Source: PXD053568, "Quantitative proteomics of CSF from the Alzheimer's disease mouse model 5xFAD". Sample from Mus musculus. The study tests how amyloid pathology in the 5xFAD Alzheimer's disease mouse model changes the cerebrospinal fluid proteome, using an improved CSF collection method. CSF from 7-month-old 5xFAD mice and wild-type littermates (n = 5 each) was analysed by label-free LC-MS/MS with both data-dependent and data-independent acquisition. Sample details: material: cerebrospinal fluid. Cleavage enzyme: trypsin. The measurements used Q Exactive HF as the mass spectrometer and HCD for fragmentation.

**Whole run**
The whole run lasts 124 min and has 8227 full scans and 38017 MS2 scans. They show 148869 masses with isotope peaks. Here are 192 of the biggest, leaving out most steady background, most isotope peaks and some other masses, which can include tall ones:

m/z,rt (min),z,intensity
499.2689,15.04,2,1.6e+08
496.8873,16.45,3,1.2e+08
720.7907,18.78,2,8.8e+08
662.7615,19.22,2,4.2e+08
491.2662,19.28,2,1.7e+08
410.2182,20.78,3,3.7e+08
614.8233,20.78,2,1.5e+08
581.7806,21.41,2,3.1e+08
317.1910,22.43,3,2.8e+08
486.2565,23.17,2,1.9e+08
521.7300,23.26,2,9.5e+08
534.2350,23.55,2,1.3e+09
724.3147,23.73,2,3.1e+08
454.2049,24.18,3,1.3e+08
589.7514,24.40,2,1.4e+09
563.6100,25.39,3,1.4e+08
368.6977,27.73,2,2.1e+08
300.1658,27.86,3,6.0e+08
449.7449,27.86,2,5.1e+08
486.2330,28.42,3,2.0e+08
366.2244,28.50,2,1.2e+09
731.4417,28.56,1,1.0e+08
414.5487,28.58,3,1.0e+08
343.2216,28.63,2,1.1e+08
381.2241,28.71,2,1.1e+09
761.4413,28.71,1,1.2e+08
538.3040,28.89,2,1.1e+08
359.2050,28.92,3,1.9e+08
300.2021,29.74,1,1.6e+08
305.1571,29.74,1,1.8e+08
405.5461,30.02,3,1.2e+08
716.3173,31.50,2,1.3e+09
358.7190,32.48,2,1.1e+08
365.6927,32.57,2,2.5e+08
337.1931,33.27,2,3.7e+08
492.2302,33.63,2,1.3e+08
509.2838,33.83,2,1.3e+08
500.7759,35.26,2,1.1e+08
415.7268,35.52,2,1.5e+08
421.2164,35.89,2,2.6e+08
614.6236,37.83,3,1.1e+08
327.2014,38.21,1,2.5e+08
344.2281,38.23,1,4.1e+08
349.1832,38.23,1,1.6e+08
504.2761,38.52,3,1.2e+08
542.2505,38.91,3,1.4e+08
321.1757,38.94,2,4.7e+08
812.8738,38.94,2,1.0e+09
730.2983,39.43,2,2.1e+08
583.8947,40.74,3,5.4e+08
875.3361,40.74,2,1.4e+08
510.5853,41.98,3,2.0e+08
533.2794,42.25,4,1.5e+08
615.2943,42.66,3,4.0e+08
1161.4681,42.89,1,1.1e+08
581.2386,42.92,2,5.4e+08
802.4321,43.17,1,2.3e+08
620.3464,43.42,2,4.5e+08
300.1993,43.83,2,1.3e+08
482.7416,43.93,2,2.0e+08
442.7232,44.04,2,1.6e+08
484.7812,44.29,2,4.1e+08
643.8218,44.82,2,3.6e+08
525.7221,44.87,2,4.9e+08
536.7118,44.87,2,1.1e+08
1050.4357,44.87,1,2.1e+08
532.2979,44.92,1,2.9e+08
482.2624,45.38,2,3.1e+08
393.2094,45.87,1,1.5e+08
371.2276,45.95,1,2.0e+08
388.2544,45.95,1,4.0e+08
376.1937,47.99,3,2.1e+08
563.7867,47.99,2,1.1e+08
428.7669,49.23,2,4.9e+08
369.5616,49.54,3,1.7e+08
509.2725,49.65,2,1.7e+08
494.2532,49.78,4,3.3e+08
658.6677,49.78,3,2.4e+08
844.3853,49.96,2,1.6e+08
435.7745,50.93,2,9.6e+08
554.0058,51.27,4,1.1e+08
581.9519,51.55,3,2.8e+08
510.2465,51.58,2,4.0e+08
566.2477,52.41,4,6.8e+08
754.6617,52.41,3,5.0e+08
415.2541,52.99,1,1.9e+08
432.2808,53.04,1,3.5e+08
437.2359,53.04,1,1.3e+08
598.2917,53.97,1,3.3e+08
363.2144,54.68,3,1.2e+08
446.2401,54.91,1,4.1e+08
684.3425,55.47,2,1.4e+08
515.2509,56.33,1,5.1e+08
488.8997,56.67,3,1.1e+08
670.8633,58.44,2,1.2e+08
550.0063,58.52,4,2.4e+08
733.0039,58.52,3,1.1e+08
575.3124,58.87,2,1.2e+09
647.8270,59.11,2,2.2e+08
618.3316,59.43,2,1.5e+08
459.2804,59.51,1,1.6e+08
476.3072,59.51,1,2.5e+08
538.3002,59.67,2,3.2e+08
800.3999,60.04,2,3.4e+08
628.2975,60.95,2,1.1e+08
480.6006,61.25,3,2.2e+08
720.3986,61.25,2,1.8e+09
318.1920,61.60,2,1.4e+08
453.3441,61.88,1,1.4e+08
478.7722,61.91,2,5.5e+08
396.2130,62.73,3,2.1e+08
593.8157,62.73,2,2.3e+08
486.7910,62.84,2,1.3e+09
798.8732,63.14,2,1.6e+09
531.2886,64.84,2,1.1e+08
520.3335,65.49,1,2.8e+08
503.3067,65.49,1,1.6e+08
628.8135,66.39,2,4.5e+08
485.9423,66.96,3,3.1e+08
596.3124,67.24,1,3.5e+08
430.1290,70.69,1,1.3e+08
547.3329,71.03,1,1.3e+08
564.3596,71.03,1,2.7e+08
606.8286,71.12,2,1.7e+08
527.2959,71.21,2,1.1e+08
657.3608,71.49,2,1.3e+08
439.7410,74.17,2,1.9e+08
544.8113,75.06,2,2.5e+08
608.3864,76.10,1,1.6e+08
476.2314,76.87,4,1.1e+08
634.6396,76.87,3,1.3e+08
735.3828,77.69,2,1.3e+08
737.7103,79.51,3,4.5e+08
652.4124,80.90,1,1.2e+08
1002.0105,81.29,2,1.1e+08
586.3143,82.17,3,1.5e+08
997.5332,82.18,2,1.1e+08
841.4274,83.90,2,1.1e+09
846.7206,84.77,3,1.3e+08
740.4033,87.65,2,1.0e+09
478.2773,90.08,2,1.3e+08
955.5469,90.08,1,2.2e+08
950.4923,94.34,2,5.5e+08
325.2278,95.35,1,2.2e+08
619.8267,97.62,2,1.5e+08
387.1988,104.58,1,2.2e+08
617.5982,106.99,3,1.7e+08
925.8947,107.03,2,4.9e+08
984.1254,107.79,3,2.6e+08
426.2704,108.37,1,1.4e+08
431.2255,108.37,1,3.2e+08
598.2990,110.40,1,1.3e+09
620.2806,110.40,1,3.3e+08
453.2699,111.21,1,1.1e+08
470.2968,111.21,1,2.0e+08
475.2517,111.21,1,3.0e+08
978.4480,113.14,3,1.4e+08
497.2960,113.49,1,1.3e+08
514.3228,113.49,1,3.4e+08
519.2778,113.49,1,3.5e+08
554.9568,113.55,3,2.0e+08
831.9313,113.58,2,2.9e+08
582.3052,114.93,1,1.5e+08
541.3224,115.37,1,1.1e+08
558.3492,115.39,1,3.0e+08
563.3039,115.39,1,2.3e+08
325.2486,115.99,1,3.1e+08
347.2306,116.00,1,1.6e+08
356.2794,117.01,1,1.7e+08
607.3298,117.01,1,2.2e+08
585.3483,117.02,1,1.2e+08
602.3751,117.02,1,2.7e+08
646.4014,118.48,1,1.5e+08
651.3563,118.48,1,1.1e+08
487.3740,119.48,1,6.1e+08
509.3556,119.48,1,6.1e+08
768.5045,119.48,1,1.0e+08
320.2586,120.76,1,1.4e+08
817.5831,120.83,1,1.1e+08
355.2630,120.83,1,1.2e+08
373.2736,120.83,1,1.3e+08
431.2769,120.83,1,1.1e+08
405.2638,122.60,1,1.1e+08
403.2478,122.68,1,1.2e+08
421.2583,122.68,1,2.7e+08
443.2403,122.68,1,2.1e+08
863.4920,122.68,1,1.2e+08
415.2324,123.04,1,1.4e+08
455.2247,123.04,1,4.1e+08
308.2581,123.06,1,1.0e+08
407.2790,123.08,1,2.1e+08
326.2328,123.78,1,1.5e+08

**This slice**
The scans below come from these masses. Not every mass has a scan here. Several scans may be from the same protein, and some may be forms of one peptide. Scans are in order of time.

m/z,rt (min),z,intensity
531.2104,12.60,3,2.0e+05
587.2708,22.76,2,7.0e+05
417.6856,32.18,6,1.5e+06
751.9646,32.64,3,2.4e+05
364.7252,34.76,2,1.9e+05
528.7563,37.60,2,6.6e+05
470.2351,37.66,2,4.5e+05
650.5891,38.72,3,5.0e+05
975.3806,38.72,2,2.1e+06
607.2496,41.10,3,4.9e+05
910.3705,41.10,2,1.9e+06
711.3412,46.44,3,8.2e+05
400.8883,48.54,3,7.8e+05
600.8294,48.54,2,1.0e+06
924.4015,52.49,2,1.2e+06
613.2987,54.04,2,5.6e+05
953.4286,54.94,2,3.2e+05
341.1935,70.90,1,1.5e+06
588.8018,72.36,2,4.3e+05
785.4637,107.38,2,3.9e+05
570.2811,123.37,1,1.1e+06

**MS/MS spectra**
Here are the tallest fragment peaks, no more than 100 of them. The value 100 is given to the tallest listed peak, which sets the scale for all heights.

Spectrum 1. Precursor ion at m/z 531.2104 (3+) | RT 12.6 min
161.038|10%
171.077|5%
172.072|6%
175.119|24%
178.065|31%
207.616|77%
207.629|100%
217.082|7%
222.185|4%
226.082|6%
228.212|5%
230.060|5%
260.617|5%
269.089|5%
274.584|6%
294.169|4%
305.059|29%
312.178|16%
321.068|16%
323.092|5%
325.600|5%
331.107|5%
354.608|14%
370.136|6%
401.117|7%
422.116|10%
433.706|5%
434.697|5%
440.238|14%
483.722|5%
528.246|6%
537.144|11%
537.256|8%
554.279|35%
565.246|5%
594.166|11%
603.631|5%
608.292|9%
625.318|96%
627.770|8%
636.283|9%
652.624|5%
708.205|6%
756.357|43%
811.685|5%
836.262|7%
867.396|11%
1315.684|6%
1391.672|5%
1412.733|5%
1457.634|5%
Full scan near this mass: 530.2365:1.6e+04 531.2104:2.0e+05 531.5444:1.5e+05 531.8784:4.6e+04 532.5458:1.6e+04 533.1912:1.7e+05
Peptide: C[+57.0215]C[+57.0215]TDGNQMANQHR
Confidence: 0.99
Source protein: Fibulin-1 (Fbln1, Q08879)
Annotation: 175.119: y1+ +R, 312.178: y2+ +H, 440.238: y3+ +Q, 554.279: y4+ +N, 625.318: y5+ +A, 756.357: y6+ +M, 528.246: y9++ +GNQ, 636.283: y11++ +TD, 321.068: b2+ +C[+57.0215]C[+57.0215], 422.116: b3+ +T, 537.144: b4+ +D, 594.166: b5+ +G, 708.205: b6+ +N, 836.262: b7+ +Q, 294.169: y2-H2O+, 537.256: y4-NH3+, 608.292: y5-NH3+, 867.396: y7-NH3+, 627.770: y11-NH3++, 172.072: int(GN), 217.082: int(TD)

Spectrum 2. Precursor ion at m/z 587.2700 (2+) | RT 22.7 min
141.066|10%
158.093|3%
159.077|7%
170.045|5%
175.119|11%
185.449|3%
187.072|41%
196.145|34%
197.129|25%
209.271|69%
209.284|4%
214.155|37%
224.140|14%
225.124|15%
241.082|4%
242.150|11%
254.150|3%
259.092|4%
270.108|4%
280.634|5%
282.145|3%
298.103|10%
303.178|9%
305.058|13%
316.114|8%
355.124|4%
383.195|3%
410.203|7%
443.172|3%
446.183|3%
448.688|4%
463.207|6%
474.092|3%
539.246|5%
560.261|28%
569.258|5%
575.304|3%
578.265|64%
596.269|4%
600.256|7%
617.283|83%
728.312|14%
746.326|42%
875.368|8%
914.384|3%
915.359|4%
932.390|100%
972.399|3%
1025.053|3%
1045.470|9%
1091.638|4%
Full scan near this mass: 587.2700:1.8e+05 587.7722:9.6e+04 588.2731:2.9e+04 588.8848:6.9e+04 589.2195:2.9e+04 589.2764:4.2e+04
Peptide: QLGEEGPC[+57.0215]QR
Confidence: 0.99
Source protein: Triggering receptor expressed on myeloid cells 2 (Trem2, Q99NH8)
Annotation: 175.119: y1+ +R, 303.178: y2+ +Q, 463.207: y3+ +C[+57.0215], 560.261: y4+ +P, 617.283: y5+ +G, 746.326: y6+ +E, 875.368: y7+ +E, 932.390: y8+ +G, 1045.470: y9+ +L, 242.150: b2+ +QL, 158.093: y1-NH3+, 446.183: y3-NH3+, 600.256: y5-NH3+, 728.312: y6-H2O+, 914.384: y8-H2O+, 915.359: y8-NH3+, 224.140: b2-H2O+, 225.124: b2-NH3+, 282.145: b3-NH3+, 410.203: b4-H2O+, 539.246: b5-H2O+, 596.269: b6-H2O+, 214.155: a2+, 578.265: p-H2O++, 159.077: int(GE-CO), 187.072: int(GE), 241.082: int(EE-H2O), 259.092: int(EE), 298.103: int(GEE-H2O), 316.114: int(GEE), 443.172: int(GPC[+57.0215]Q)

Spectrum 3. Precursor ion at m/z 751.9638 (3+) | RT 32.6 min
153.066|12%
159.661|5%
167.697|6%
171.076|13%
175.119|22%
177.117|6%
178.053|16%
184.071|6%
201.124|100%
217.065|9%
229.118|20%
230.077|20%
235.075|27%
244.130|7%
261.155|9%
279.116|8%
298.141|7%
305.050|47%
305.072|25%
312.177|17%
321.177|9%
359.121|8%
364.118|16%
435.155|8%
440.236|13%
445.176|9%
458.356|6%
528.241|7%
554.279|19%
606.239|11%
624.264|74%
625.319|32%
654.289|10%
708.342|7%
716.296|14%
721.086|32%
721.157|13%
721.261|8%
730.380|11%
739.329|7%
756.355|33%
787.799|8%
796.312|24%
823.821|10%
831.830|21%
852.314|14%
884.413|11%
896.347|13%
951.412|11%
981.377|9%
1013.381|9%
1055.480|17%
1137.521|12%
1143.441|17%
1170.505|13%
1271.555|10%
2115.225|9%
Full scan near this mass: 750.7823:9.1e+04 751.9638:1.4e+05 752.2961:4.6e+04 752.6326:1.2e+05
Compared with scan 1, the neutral mass is about 662.26 Da heavier. Shared peaks include that scan's y1+, y2+, y3+, y4+, y5+, y6+ and y9++.
Peptide: DISM[+15.9949]EAC[+57.0215]C[+57.0215]TDGNQMANQHR
Confidence: 0.99
Source protein: Fibulin-1 (Fbln1, Q08879)
Annotation: 175.119: y1+ +R, 312.177: y2+ +H, 440.236: y3+ +Q, 554.279: y4+ +N, 625.319: y5+ +A, 756.355: y6+ +M, 884.413: y7+ +Q, 1055.480: y9+ +GN, 528.241: y9++, 1170.505: y10+ +D, 1271.555: y11+ +T, 716.296: y12++ +C[+57.0215], 796.312: y13++ +C[+57.0215], 831.830: y14++ +A, 896.347: y15++ +E, 1013.381: y17++ +SM[+15.9949], 229.118: b2+ +DI, 739.329: y6-NH3+, 787.799: y13-NH3++, 298.141: b3-H2O+, 445.176: b4-H2O+, 201.124: a2+, 217.065: int(SM[+15.9949]-H2O), 235.075: int(SM[+15.9949]), 364.118: int(SM[+15.9949]E), 435.155: int(SM[+15.9949]EA)

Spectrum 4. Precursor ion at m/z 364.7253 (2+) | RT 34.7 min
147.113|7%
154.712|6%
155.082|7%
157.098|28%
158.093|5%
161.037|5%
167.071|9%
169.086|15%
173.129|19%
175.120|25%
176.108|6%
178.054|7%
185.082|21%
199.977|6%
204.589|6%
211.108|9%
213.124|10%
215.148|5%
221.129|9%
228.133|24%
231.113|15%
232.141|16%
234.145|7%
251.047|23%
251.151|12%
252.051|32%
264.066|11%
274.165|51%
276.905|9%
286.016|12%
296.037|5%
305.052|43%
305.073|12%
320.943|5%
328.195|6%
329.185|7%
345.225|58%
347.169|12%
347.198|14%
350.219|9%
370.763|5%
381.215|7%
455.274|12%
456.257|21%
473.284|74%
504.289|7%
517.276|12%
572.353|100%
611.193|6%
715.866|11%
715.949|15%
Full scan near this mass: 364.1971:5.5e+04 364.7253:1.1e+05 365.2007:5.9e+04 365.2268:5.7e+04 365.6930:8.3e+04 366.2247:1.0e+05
Peptide: GVVQLGR
Confidence: 0.98
Source protein: Complement component C9 (C9, P06683)
Annotation: 175.120: y1+ +R, 232.141: y2+ +G, 345.225: y3+ +L, 473.284: y4+ +Q, 572.353: y5+ +V, 157.098: b2+ +GV, 158.093: y1-NH3+, 328.195: y3-NH3+, 455.274: y4-H2O+, 456.257: y4-NH3+

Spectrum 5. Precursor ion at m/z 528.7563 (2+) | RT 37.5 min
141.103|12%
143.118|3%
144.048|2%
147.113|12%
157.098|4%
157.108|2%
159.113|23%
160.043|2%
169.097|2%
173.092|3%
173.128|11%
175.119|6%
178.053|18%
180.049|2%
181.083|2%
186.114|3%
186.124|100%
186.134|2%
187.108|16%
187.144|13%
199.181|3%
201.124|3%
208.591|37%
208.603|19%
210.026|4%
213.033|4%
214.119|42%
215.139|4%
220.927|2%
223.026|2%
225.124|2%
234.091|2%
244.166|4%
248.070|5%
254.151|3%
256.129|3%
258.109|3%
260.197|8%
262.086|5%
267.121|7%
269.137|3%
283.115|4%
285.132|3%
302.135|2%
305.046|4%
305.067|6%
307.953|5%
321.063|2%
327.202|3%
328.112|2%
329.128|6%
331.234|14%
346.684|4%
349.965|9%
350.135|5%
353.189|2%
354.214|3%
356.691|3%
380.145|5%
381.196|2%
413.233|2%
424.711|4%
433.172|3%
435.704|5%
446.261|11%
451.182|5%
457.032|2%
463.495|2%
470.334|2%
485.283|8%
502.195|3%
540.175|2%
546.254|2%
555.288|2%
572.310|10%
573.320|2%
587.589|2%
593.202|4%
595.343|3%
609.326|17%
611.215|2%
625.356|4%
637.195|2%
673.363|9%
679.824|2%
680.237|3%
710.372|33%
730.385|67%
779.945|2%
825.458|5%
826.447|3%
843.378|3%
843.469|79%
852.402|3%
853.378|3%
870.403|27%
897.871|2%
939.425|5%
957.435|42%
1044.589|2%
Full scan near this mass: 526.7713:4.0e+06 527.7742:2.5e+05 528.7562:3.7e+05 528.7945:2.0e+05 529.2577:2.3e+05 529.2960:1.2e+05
Peptide: VSC[+57.0215]TYDALK
Confidence: 0.99
Source protein: Triggering receptor expressed on myeloid cells 2 (Trem2, Q99NH8)
Annotation: 147.113: y1+ +K, 260.197: y2+ +L, 331.234: y3+ +A, 446.261: y4+ +D, 609.326: y5+ +Y, 710.372: y6+ +T, 870.403: y7+ +C[+57.0215], 435.704: y7++, 957.435: y8+ +S, 187.108: b2+ +VS, 346.684: y6-H2O++, 853.378: y7-NH3+, 939.425: y8-H2O+, 169.097: b2-H2O+, 329.128: b3-H2O+, 159.113: a2+, 350.135: int(YDA), 380.145: int(TYD), 451.182: int(TYDA), 540.175: int(C[+57.0215]TYD)

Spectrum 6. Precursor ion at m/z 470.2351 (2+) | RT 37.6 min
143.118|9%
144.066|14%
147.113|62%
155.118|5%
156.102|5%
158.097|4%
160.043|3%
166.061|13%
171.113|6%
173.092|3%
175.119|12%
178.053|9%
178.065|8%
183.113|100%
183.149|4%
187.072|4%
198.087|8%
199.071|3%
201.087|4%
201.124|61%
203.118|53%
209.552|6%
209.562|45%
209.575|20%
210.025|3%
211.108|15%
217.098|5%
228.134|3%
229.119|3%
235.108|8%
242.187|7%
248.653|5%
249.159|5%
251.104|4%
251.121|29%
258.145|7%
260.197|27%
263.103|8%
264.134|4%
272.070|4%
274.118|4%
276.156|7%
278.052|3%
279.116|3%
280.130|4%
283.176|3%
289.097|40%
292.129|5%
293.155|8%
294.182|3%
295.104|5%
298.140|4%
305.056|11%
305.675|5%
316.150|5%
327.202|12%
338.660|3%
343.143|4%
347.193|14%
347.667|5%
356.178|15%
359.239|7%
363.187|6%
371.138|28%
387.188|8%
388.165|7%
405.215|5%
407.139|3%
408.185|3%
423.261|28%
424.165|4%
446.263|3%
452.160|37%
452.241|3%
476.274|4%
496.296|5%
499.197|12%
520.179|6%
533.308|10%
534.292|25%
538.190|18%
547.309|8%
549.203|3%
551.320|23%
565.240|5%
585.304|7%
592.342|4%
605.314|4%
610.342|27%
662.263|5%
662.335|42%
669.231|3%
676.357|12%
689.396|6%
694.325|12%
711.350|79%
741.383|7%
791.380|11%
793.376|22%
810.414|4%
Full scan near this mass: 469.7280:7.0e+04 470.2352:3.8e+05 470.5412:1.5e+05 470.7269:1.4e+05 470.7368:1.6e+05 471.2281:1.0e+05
Peptide: EVC[+57.0215]QYLK
Confidence: 0.99
Source protein: Lysosomal Pro-X carboxypeptidase (Prcp, Q7TMR0)
Annotation: 147.113: y1+ +K, 260.197: y2+ +L, 423.261: y3+ +Y, 551.320: y4+ +Q, 711.350: y5+ +C[+57.0215], 356.178: y5++, 810.414: y6+ +V, 229.119: b2+ +EV, 242.187: y2-H2O+, 533.308: y4-H2O+, 534.292: y4-NH3+, 694.325: y5-NH3+, 347.667: y5-NH3++, 211.108: b2-H2O+, 371.138: b3-H2O+, 499.197: b4-H2O+, 662.263: b5-H2O+, 201.124: a2+, 388.165: int(VC[+57.0215]Q), 405.215: int(QYL), 452.160: int(C[+57.0215]QY)
Looks chimeric with: FMDTVAEK/2 at m/z 470.73, with 276.156: y2+, 279.116: b2+, 347.193: y3+, 446.263: y4+, 547.309: y5+, 662.335: y6+, 793.376: y7+

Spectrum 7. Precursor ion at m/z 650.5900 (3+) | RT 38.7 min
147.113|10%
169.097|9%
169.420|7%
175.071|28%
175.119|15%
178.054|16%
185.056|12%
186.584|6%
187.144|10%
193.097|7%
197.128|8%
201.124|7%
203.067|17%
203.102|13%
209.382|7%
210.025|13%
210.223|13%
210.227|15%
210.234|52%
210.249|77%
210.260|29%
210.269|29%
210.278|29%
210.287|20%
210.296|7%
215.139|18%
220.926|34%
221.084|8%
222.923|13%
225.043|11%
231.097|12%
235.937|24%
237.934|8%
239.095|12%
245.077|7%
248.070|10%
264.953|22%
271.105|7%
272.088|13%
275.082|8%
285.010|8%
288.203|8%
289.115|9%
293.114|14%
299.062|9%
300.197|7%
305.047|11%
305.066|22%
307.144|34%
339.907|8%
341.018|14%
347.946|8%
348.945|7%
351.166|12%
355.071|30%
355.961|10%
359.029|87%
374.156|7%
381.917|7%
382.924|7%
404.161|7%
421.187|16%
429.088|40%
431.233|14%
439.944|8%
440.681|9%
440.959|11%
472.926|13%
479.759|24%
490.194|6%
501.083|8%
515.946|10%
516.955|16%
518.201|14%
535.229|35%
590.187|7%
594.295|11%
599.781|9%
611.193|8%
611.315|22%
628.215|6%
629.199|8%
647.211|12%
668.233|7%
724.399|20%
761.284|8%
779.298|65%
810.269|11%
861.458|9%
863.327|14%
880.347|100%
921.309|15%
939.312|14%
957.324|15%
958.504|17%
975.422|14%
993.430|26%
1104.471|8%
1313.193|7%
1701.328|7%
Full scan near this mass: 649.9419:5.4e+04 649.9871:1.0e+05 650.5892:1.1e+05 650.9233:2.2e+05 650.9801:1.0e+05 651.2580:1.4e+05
Peptide: DSSC[+57.0215]GTGYELTEDNNC[+57.0215]K
Confidence: 0.99
Source protein: Fibulin-1 (Fbln1, Q08879)
Annotation: 147.113: y1+ +K, 307.144: y2+ +C[+57.0215], 421.187: y3+ +N, 535.229: y4+ +N, 779.298: y6+ +ED, 880.347: y7+ +T, 440.681: y7++, 993.430: y8+ +L, 203.067: b2+ +DS, 957.324: b9+, 404.161: y3-NH3+, 518.201: y4-NH3+, 761.284: y6-H2O+, 863.327: y7-NH3+, 975.422: y8-H2O+, 1104.471: y9-H2O+, 185.056: b2-H2O+, 272.088: b3-H2O+, 590.187: b6-H2O+, 647.211: b7-H2O+, 810.269: b8-H2O+, 939.312: b9-H2O+, 175.071: a2+

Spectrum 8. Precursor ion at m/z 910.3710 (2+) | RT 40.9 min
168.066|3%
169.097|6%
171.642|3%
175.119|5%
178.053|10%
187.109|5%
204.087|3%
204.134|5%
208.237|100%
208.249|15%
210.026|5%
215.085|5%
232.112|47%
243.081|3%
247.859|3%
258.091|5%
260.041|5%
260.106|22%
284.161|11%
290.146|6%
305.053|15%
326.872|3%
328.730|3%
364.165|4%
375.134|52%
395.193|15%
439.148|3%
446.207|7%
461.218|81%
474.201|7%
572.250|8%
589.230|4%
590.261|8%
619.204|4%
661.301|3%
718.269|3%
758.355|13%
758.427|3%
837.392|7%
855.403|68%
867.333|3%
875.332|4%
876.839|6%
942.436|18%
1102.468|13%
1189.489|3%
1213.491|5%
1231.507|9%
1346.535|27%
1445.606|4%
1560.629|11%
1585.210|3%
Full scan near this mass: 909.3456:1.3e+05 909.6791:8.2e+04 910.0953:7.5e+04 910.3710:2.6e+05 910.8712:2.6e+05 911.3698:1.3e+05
Peptide: C[+57.0215]VDVDEC[+57.0215]SPPAEPC[+57.0215]GK
Confidence: 0.99
Source protein: Fibulin-1 (Fbln1, Q08879)
Annotation: 204.134: y2+ +GK, 364.165: y3+ +C[+57.0215], 461.218: y4+ +P, 590.261: y5+ +E, 661.301: y6+ +A, 758.355: y7+ +P, 855.403: y8+ +P, 942.436: y9+ +S, 1102.468: y10+ +C[+57.0215], 1231.507: y11+ +E, 1346.535: y12+ +D, 1445.606: y13+ +V, 1560.629: y14+ +D, 260.106: b2+ +C[+57.0215]V, 375.134: b3+ +D, 474.201: b4+ +V, 589.230: b5+ +D, 718.269: b6+ +E, 187.109: y2-NH3+, 572.250: y5-H2O+, 837.392: y8-H2O+, 1213.491: y11-H2O+, 232.112: a2+, 446.207: a4+, 169.097: int(PA), 258.091: int(PC[+57.0215]), 395.193: int(PPAE)

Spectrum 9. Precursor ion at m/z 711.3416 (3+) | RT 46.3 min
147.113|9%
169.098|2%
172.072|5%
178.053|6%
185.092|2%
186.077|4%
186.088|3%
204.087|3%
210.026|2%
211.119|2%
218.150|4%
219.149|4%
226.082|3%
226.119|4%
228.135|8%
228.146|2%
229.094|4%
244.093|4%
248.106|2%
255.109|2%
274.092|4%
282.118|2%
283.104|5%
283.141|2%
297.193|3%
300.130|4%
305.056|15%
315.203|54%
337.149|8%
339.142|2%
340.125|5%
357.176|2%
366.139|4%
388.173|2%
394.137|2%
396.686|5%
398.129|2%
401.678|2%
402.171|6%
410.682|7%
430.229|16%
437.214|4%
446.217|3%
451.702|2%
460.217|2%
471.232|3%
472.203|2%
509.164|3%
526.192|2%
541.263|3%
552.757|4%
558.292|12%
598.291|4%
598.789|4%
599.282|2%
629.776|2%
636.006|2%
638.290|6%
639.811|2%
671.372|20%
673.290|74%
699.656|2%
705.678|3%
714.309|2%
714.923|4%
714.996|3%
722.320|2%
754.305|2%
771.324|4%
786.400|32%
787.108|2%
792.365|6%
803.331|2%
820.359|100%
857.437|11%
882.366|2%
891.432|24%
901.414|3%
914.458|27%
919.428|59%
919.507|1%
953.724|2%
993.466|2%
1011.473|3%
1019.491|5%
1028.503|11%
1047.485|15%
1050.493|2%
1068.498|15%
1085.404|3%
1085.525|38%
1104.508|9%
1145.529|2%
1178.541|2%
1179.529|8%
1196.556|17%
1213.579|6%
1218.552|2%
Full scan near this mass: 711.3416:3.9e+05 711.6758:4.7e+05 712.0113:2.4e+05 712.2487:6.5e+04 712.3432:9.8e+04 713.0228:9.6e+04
Peptide: ARENSDFVQGNGADLQDPAK
Confidence: 0.99
Source protein: Fibulin-1 (Fbln1, Q08879)
Annotation: 147.113: y1+ +K, 218.150: y2+ +A, 315.203: y3+ +P, 430.229: y4+ +D, 558.292: y5+ +Q, 671.372: y6+ +L, 786.400: y7+ +D, 857.437: y8+ +A, 914.458: y9+ +G, 1028.503: y10+ +N, 1085.525: y11+ +G, 1213.579: y12+ +Q, 228.146: b2+ +AR, 471.232: b4+ +EN, 673.290: b6+ +SD, 337.149: b6++, 820.359: b7+ +F, 410.682: b7++, 919.428: b8+ +V, 460.217: b8++, 1047.485: b9+ +Q, 1104.508: b10+ +G, 552.757: b10++, 1218.552: b11+ +N, 638.290: b12++ +G, 297.193: y3-H2O+, 541.263: y5-NH3+, 1011.473: y10-NH3+, 1068.498: y11-NH3+, 1196.556: y12-NH3+, 598.291: y12-H2O++, 211.119: b2-NH3+, 803.331: b7-NH3+, 401.678: b7-H2O++, 402.171: b7-NH3++, 901.414: b8-H2O+, 451.702: b8-NH3++, 629.776: b12-NH3++, 722.320: b14-H2O++, 792.365: a7+, 891.432: a8+, 1019.491: a9+, 169.098: int(PA), 172.072: int(GN), 186.088: int(QG), 226.082: int(EN-H2O), 228.135: int(VQ), 229.094: int(GNG), 244.093: int(EN), 300.130: int(QGN), 357.176: int(DLQ), 472.203: int(DLQD), 598.789: y12-H2O++ M+1

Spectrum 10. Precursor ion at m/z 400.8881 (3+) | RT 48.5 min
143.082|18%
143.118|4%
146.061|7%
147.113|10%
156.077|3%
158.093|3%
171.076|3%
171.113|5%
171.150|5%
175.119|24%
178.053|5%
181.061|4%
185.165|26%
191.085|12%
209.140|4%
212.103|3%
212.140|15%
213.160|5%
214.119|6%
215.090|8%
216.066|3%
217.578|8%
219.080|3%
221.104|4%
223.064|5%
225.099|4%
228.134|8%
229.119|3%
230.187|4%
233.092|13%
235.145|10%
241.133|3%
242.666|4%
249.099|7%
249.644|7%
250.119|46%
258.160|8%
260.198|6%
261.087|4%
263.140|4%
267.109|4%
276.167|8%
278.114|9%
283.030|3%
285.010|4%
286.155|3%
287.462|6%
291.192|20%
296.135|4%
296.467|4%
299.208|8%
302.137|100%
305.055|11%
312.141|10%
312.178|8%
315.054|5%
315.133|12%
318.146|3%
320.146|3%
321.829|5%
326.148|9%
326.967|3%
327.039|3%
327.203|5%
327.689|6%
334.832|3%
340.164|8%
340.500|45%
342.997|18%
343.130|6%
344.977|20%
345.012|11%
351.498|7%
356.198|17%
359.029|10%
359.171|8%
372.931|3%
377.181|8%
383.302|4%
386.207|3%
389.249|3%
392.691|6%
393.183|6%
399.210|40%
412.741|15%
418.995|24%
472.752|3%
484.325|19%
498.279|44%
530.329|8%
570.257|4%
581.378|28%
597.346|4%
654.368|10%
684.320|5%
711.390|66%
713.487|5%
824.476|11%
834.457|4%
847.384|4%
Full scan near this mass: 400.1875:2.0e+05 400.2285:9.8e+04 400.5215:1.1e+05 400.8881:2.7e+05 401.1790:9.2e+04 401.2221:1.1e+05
Peptide: NYVLGGVVSHR
Confidence: 0.99
Source protein: Fibulin-1 (Fbln1, Q08879)
Annotation: 175.119: y1+ +R, 312.178: y2+ +H, 399.210: y3+ +S, 498.279: y4+ +V, 249.644: y4++, 597.346: y5+ +V, 654.368: y6+ +G, 327.689: y6++, 711.390: y7+ +G, 356.198: y7++, 824.476: y8+ +L, 412.741: y8++, 278.114: b2+ +NY, 377.181: b3+ +V, 158.093: y1-NH3+, 261.087: b2-NH3+, 359.171: b3-H2O+, 250.119: a2+, 214.119: int(GGV), 228.134: int(LGG), 327.203: int(VLGG)

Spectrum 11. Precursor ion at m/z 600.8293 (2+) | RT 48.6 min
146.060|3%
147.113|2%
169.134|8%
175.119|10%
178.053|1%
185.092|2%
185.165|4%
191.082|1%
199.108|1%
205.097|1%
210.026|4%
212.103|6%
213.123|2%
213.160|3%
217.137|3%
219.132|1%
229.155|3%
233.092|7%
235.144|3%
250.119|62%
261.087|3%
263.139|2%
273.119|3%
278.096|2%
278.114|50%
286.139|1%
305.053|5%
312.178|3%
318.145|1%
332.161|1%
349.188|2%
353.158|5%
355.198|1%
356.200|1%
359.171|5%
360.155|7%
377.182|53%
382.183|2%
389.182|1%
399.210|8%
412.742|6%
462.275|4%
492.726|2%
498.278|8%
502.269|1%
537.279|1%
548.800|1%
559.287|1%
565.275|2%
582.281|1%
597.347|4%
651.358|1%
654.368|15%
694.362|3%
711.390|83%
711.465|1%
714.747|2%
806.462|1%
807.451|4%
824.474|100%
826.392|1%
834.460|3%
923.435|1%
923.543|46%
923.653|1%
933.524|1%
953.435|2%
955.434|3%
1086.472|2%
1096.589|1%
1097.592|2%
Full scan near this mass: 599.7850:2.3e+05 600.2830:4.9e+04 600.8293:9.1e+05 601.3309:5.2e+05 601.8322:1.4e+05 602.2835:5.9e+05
The same neutral mass as scan 10, at another charge and at about the same time. Recurring here: that scan's y3+, y4+, y5+, y6+, y7+, y7++, y8+ and y8++.
Peptide: NYVLGGVVSHR
Confidence: 0.99
Source protein: Fibulin-1 (Fbln1, Q08879)
Annotation: 175.119: y1+ +R, 312.178: y2+ +H, 399.210: y3+ +S, 498.278: y4+ +V, 597.347: y5+ +V, 654.368: y6+ +G, 711.390: y7+ +G, 356.200: y7++, 824.474: y8+ +L, 412.742: y8++, 923.543: y9+ +V, 462.275: y9++, 278.114: b2+ +NY, 377.182: b3+ +V, 382.183: y3-NH3+, 694.362: y7-NH3+, 806.462: y8-H2O+, 807.451: y8-NH3+, 261.087: b2-NH3+, 359.171: b3-H2O+, 360.155: b3-NH3+, 250.119: a2+, 349.188: a3+, 185.165: int(VL-CO), 213.160: int(VL), 235.144: int(YV-CO), 263.139: int(YV)

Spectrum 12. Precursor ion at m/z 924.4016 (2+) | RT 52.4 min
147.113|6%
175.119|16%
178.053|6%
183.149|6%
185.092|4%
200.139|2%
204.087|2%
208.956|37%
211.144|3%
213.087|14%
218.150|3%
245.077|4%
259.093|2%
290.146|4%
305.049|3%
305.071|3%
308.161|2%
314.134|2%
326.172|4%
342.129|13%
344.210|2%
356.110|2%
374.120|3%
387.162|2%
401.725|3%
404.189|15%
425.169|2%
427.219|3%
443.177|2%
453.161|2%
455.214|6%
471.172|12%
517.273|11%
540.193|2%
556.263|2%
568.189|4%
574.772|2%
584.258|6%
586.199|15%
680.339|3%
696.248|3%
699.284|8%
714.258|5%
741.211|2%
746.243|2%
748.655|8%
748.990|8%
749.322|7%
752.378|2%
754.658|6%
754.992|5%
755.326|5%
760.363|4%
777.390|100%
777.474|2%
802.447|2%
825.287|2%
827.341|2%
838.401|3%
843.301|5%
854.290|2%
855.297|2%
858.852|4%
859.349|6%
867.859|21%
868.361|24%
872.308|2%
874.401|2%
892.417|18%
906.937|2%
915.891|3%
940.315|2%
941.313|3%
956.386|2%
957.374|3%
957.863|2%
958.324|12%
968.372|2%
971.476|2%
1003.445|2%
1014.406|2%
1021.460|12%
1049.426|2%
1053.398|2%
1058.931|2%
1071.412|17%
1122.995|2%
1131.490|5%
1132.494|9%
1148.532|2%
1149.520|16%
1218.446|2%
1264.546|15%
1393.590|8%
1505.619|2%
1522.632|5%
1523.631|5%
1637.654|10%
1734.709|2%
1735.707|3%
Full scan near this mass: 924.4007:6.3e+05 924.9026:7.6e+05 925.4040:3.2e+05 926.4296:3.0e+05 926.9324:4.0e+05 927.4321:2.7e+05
Peptide: IPDEEDQEDPYLNDR
Confidence: 0.99
Source protein: Fibulin-1 (Fbln1, Q08879)
Annotation: 175.119: y1+ +R, 290.146: y2+ +D, 404.189: y3+ +N, 517.273: y4+ +L, 680.339: y5+ +Y, 777.390: y6+ +P, 892.417: y7+ +D, 1021.460: y8+ +E, 1149.520: y9+ +Q, 1264.546: y10+ +D, 1393.590: y11+ +E, 1522.632: y12+ +E, 1637.654: y13+ +D, 1734.709: y14+ +P, 867.859: y14++, 211.144: b2+ +IP, 326.172: b3+ +D, 455.214: b4+ +E, 584.258: b5+ +E, 699.284: b6+ +D, 827.341: b7+ +Q, 956.386: b8+ +E, 1071.412: b9+ +D, 387.162: y3-NH3+, 760.363: y6-NH3+, 874.401: y7-H2O+, 1003.445: y8-H2O+, 1132.494: y9-NH3+, 858.852: y14-H2O++, 859.349: y14-NH3++, 308.161: b3-H2O+, 1053.398: b9-H2O+, 183.149: a2+, 427.219: a4+, 556.263: a5+, 915.891: p-NH3++, 185.092: int(PD-CO), 213.087: int(PD), 245.077: int(DE), 259.093: int(EE), 342.129: int(PDE), 356.110: int(DEE-H2O), 374.120: int(DEE), 471.172: int(PDEE), 586.199: int(PDEED), 714.258: int(PDEEDQ), 868.361: y14++ M+1, 1523.631: y12+ M+1, 1735.707: y14+ M+1

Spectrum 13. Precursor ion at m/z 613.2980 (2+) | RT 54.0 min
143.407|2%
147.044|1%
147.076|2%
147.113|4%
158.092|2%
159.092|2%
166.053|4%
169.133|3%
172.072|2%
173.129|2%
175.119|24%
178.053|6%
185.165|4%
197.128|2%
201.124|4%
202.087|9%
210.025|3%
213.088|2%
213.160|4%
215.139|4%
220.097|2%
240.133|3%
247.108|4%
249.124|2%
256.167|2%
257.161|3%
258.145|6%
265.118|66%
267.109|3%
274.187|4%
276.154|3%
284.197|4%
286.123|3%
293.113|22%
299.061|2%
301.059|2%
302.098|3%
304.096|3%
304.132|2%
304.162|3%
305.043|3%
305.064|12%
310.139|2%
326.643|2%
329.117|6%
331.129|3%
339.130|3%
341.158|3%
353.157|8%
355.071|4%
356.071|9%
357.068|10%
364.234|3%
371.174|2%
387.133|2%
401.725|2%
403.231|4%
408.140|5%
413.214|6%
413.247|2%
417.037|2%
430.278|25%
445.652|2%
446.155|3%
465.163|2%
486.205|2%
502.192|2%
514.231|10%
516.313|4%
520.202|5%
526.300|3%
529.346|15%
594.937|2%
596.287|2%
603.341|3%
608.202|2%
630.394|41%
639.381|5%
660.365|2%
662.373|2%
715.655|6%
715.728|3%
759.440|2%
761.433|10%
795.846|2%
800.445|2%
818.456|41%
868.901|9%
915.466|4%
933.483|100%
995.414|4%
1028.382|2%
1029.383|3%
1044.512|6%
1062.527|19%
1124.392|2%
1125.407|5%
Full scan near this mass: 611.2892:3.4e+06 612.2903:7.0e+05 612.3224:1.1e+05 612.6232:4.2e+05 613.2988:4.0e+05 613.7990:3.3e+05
Peptide: YEDGMTVGVVR
Confidence: 0.99
Source protein: Fibulin-1 (Fbln1, Q08879)
Annotation: 175.119: y1+ +R, 274.187: y2+ +V, 430.278: y4+ +GV, 529.346: y5+ +V, 630.394: y6+ +T, 761.433: y7+ +M, 818.456: y8+ +G, 933.483: y9+ +D, 1062.527: y10+ +E, 293.113: b2+ +YE, 408.140: b3+ +D, 465.163: b4+ +G, 158.092: y1-NH3+, 257.161: y2-NH3+, 413.247: y4-NH3+, 800.445: y8-H2O+, 915.466: y9-H2O+, 1044.512: y10-H2O+, 265.118: a2+, 173.129: int(TV-CO), 201.124: int(TV), 240.133: int(TVG-H2O), 256.167: int(VGV), 258.145: int(TVG), 302.098: int(EDG), 304.096: int(DGM)

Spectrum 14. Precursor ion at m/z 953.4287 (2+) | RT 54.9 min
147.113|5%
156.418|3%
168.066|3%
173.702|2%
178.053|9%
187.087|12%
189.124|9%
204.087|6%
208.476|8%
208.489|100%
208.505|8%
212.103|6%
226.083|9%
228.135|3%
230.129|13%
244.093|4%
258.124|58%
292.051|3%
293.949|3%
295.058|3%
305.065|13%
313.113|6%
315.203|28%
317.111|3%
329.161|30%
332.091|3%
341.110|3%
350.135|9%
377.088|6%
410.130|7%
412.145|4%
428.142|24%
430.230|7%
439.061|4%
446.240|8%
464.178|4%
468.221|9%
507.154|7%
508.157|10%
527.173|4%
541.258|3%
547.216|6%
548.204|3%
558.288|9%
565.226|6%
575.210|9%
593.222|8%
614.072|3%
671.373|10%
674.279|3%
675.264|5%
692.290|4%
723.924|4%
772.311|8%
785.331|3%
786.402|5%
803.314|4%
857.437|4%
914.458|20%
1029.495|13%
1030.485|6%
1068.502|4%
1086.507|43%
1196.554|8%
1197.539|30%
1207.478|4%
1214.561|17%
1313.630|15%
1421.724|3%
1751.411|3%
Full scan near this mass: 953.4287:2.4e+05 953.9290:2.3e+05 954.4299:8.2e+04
Compared with scan 9, this peptide measures about 226.16 Da lighter. The peaks in common include that scan's y1+, y3+, y4+, y5+, y6+, y7+, y8+ and y9+.
Peptide: ENSDFVQGN[+0.9840]GADLQDPAK
Confidence: 0.99
Source protein: Fibulin-1 (Fbln1, Q08879)
Annotation: 147.113: y1+ +K, 315.203: y3+ +PA, 430.230: y4+ +D, 558.288: y5+ +Q, 671.373: y6+ +L, 786.402: y7+ +D, 857.437: y8+ +A, 914.458: y9+ +G, 1029.495: y10+ +N[+0.9840], 1086.507: y11+ +G, 1214.561: y12+ +Q, 1313.630: y13+ +V, 244.093: b2+ +EN, 593.222: b5+ +SDF, 692.290: b6+ +V, 541.258: y5-NH3+, 1068.502: y11-H2O+, 1196.554: y12-H2O+, 1197.539: y12-NH3+, 226.083: b2-H2O+, 313.113: b3-H2O+, 428.142: b4-H2O+, 575.210: b5-H2O+, 674.279: b6-H2O+, 675.264: b6-NH3+, 803.314: b7-NH3+, 565.226: a5+, 228.135: int(VQ), 317.111: int(NSD), 350.135: int(SDF), 464.178: int(NSDF)

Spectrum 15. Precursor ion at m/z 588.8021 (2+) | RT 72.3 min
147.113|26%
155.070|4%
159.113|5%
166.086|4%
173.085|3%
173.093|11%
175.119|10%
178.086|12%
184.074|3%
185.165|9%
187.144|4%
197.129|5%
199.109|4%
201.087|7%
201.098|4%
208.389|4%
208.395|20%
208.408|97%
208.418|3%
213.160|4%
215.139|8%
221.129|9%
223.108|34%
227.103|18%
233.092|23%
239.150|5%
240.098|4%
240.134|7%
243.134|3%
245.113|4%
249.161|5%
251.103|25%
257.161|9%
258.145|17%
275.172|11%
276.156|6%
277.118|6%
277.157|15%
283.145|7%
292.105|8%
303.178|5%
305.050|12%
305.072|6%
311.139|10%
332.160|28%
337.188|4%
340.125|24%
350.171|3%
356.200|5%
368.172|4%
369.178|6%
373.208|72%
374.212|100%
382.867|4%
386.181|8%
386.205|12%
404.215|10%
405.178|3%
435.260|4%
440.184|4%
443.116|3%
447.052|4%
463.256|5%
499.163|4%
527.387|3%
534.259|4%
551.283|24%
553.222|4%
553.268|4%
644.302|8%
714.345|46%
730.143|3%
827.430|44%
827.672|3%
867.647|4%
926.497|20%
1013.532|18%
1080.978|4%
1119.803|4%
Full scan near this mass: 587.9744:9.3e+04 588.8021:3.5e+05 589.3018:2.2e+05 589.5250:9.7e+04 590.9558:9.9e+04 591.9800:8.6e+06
Peptide: YSVLYFEQK
Confidence: 0.99
Source protein: Lysosomal Pro-X carboxypeptidase (Prcp, Q7TMR0)
Annotation: 147.113: y1+ +K, 275.172: y2+ +Q, 404.215: y3+ +E, 551.283: y4+ +F, 714.345: y5+ +Y, 827.430: y6+ +L, 926.497: y7+ +V, 1013.532: y8+ +S, 251.103: b2+ +YS, 350.171: b3+ +V, 463.256: b4+ +L, 257.161: y2-H2O+, 258.145: y2-NH3+, 386.205: y3-H2O+, 534.259: y4-NH3+, 233.092: b2-H2O+, 332.160: b3-H2O+, 223.108: a2+, 435.260: a4+, 405.178: int(FEQ), 440.184: int(YFE), 553.268: int(LYFE)

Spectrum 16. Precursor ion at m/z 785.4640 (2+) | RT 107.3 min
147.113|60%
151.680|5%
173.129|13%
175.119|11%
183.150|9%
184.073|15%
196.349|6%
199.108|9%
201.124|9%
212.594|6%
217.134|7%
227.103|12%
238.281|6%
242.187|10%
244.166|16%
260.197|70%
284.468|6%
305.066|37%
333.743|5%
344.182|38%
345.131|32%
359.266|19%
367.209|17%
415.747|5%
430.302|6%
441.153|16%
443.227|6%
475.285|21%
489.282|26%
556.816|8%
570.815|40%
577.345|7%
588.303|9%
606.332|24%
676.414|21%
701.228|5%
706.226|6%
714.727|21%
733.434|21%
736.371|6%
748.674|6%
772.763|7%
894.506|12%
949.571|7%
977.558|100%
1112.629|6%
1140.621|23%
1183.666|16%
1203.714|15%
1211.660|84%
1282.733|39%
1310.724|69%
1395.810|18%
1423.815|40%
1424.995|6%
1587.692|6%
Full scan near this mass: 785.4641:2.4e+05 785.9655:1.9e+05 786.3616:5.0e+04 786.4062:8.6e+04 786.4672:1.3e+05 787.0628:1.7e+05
Peptide: [-17.0265]-QVRPIVGPFYAVLK
Confidence: 0.99
Source protein: Fibulin-1 (Fbln1, Q08879)
Annotation: 147.113: y1+ +K, 260.197: y2+ +L, 359.266: y3+ +V, 430.302: y4+ +A, 894.506: y8+, 1203.714: y11+ +PIV, 367.209: b3+ +[-17.0265]-QVR, 577.345: b5+ +PI, 676.414: b6+ +V, 733.434: b7+ +G, 415.747: b8++ +P, 977.558: b9+ +F, 489.282: b9++, 1140.621: b10+ +Y, 570.815: b10++, 1211.660: b11+ +A, 606.332: b11++, 1310.724: b12+ +V, 1423.815: b13+ +L, 242.187: y2-H2O+, 1112.629: a10+, 1183.666: a11+, 1282.733: a12+, 1395.810: a13+

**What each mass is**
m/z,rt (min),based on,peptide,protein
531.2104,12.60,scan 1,C[+57.0215]C[+57.0215]TDGNQMANQHR,Fbln1
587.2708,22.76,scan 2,QLGEEGPC[+57.0215]QR,Trem2
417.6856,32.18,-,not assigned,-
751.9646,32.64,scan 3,DISM[+15.9949]EAC[+57.0215]C[+57.0215]TDGNQMANQHR,Fbln1
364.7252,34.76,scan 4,GVVQLGR,C9
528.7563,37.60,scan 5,VSC[+57.0215]TYDALK,Trem2
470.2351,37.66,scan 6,EVC[+57.0215]QYLK,Prcp
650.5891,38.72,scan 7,DSSC[+57.0215]GTGYELTEDNNC[+57.0215]K,Fbln1
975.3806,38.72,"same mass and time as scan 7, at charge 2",DSSC[+57.0215]GTGYELTEDNNC[+57.0215]K,Fbln1
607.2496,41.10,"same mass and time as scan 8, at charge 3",C[+57.0215]VDVDEC[+57.0215]SPPAEPC[+57.0215]GK,Fbln1
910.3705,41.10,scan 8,C[+57.0215]VDVDEC[+57.0215]SPPAEPC[+57.0215]GK,Fbln1
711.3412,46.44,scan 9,ARENSDFVQGNGADLQDPAK,Fbln1
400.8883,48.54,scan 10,NYVLGGVVSHR,Fbln1
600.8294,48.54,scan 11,NYVLGGVVSHR,Fbln1
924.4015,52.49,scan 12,IPDEEDQEDPYLNDR,Fbln1
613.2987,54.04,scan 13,YEDGMTVGVVR,Fbln1
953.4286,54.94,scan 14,ENSDFVQGN[+0.9840]GADLQDPAK,Fbln1
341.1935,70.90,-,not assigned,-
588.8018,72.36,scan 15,YSVLYFEQK,Prcp
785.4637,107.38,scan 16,[-17.0265]-QVRPIVGPFYAVLK,Fbln1
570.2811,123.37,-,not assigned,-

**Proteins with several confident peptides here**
- Scans 1, 3, 7, 8, 9, 10, 11, 12, 13, 14 and 16: 10 peptides of Fibulin-1 (Fbln1, Q08879). These scans cover residues 30-48, 147-181, 247-263, 356-371, 653-677 and 681-691 of its 705 residues.
- Scans 2 and 5: 2 peptides of Triggering receptor expressed on myeloid cells 2 (Trem2, Q99NH8). These scans cover residues 34-42 and 53-62 of its 227 residues.
- Scans 6 and 15: 2 peptides of Lysosomal Pro-X carboxypeptidase (Prcp, Q7TMR0). These scans cover residues 46-54 and 306-312 of its 491 residues.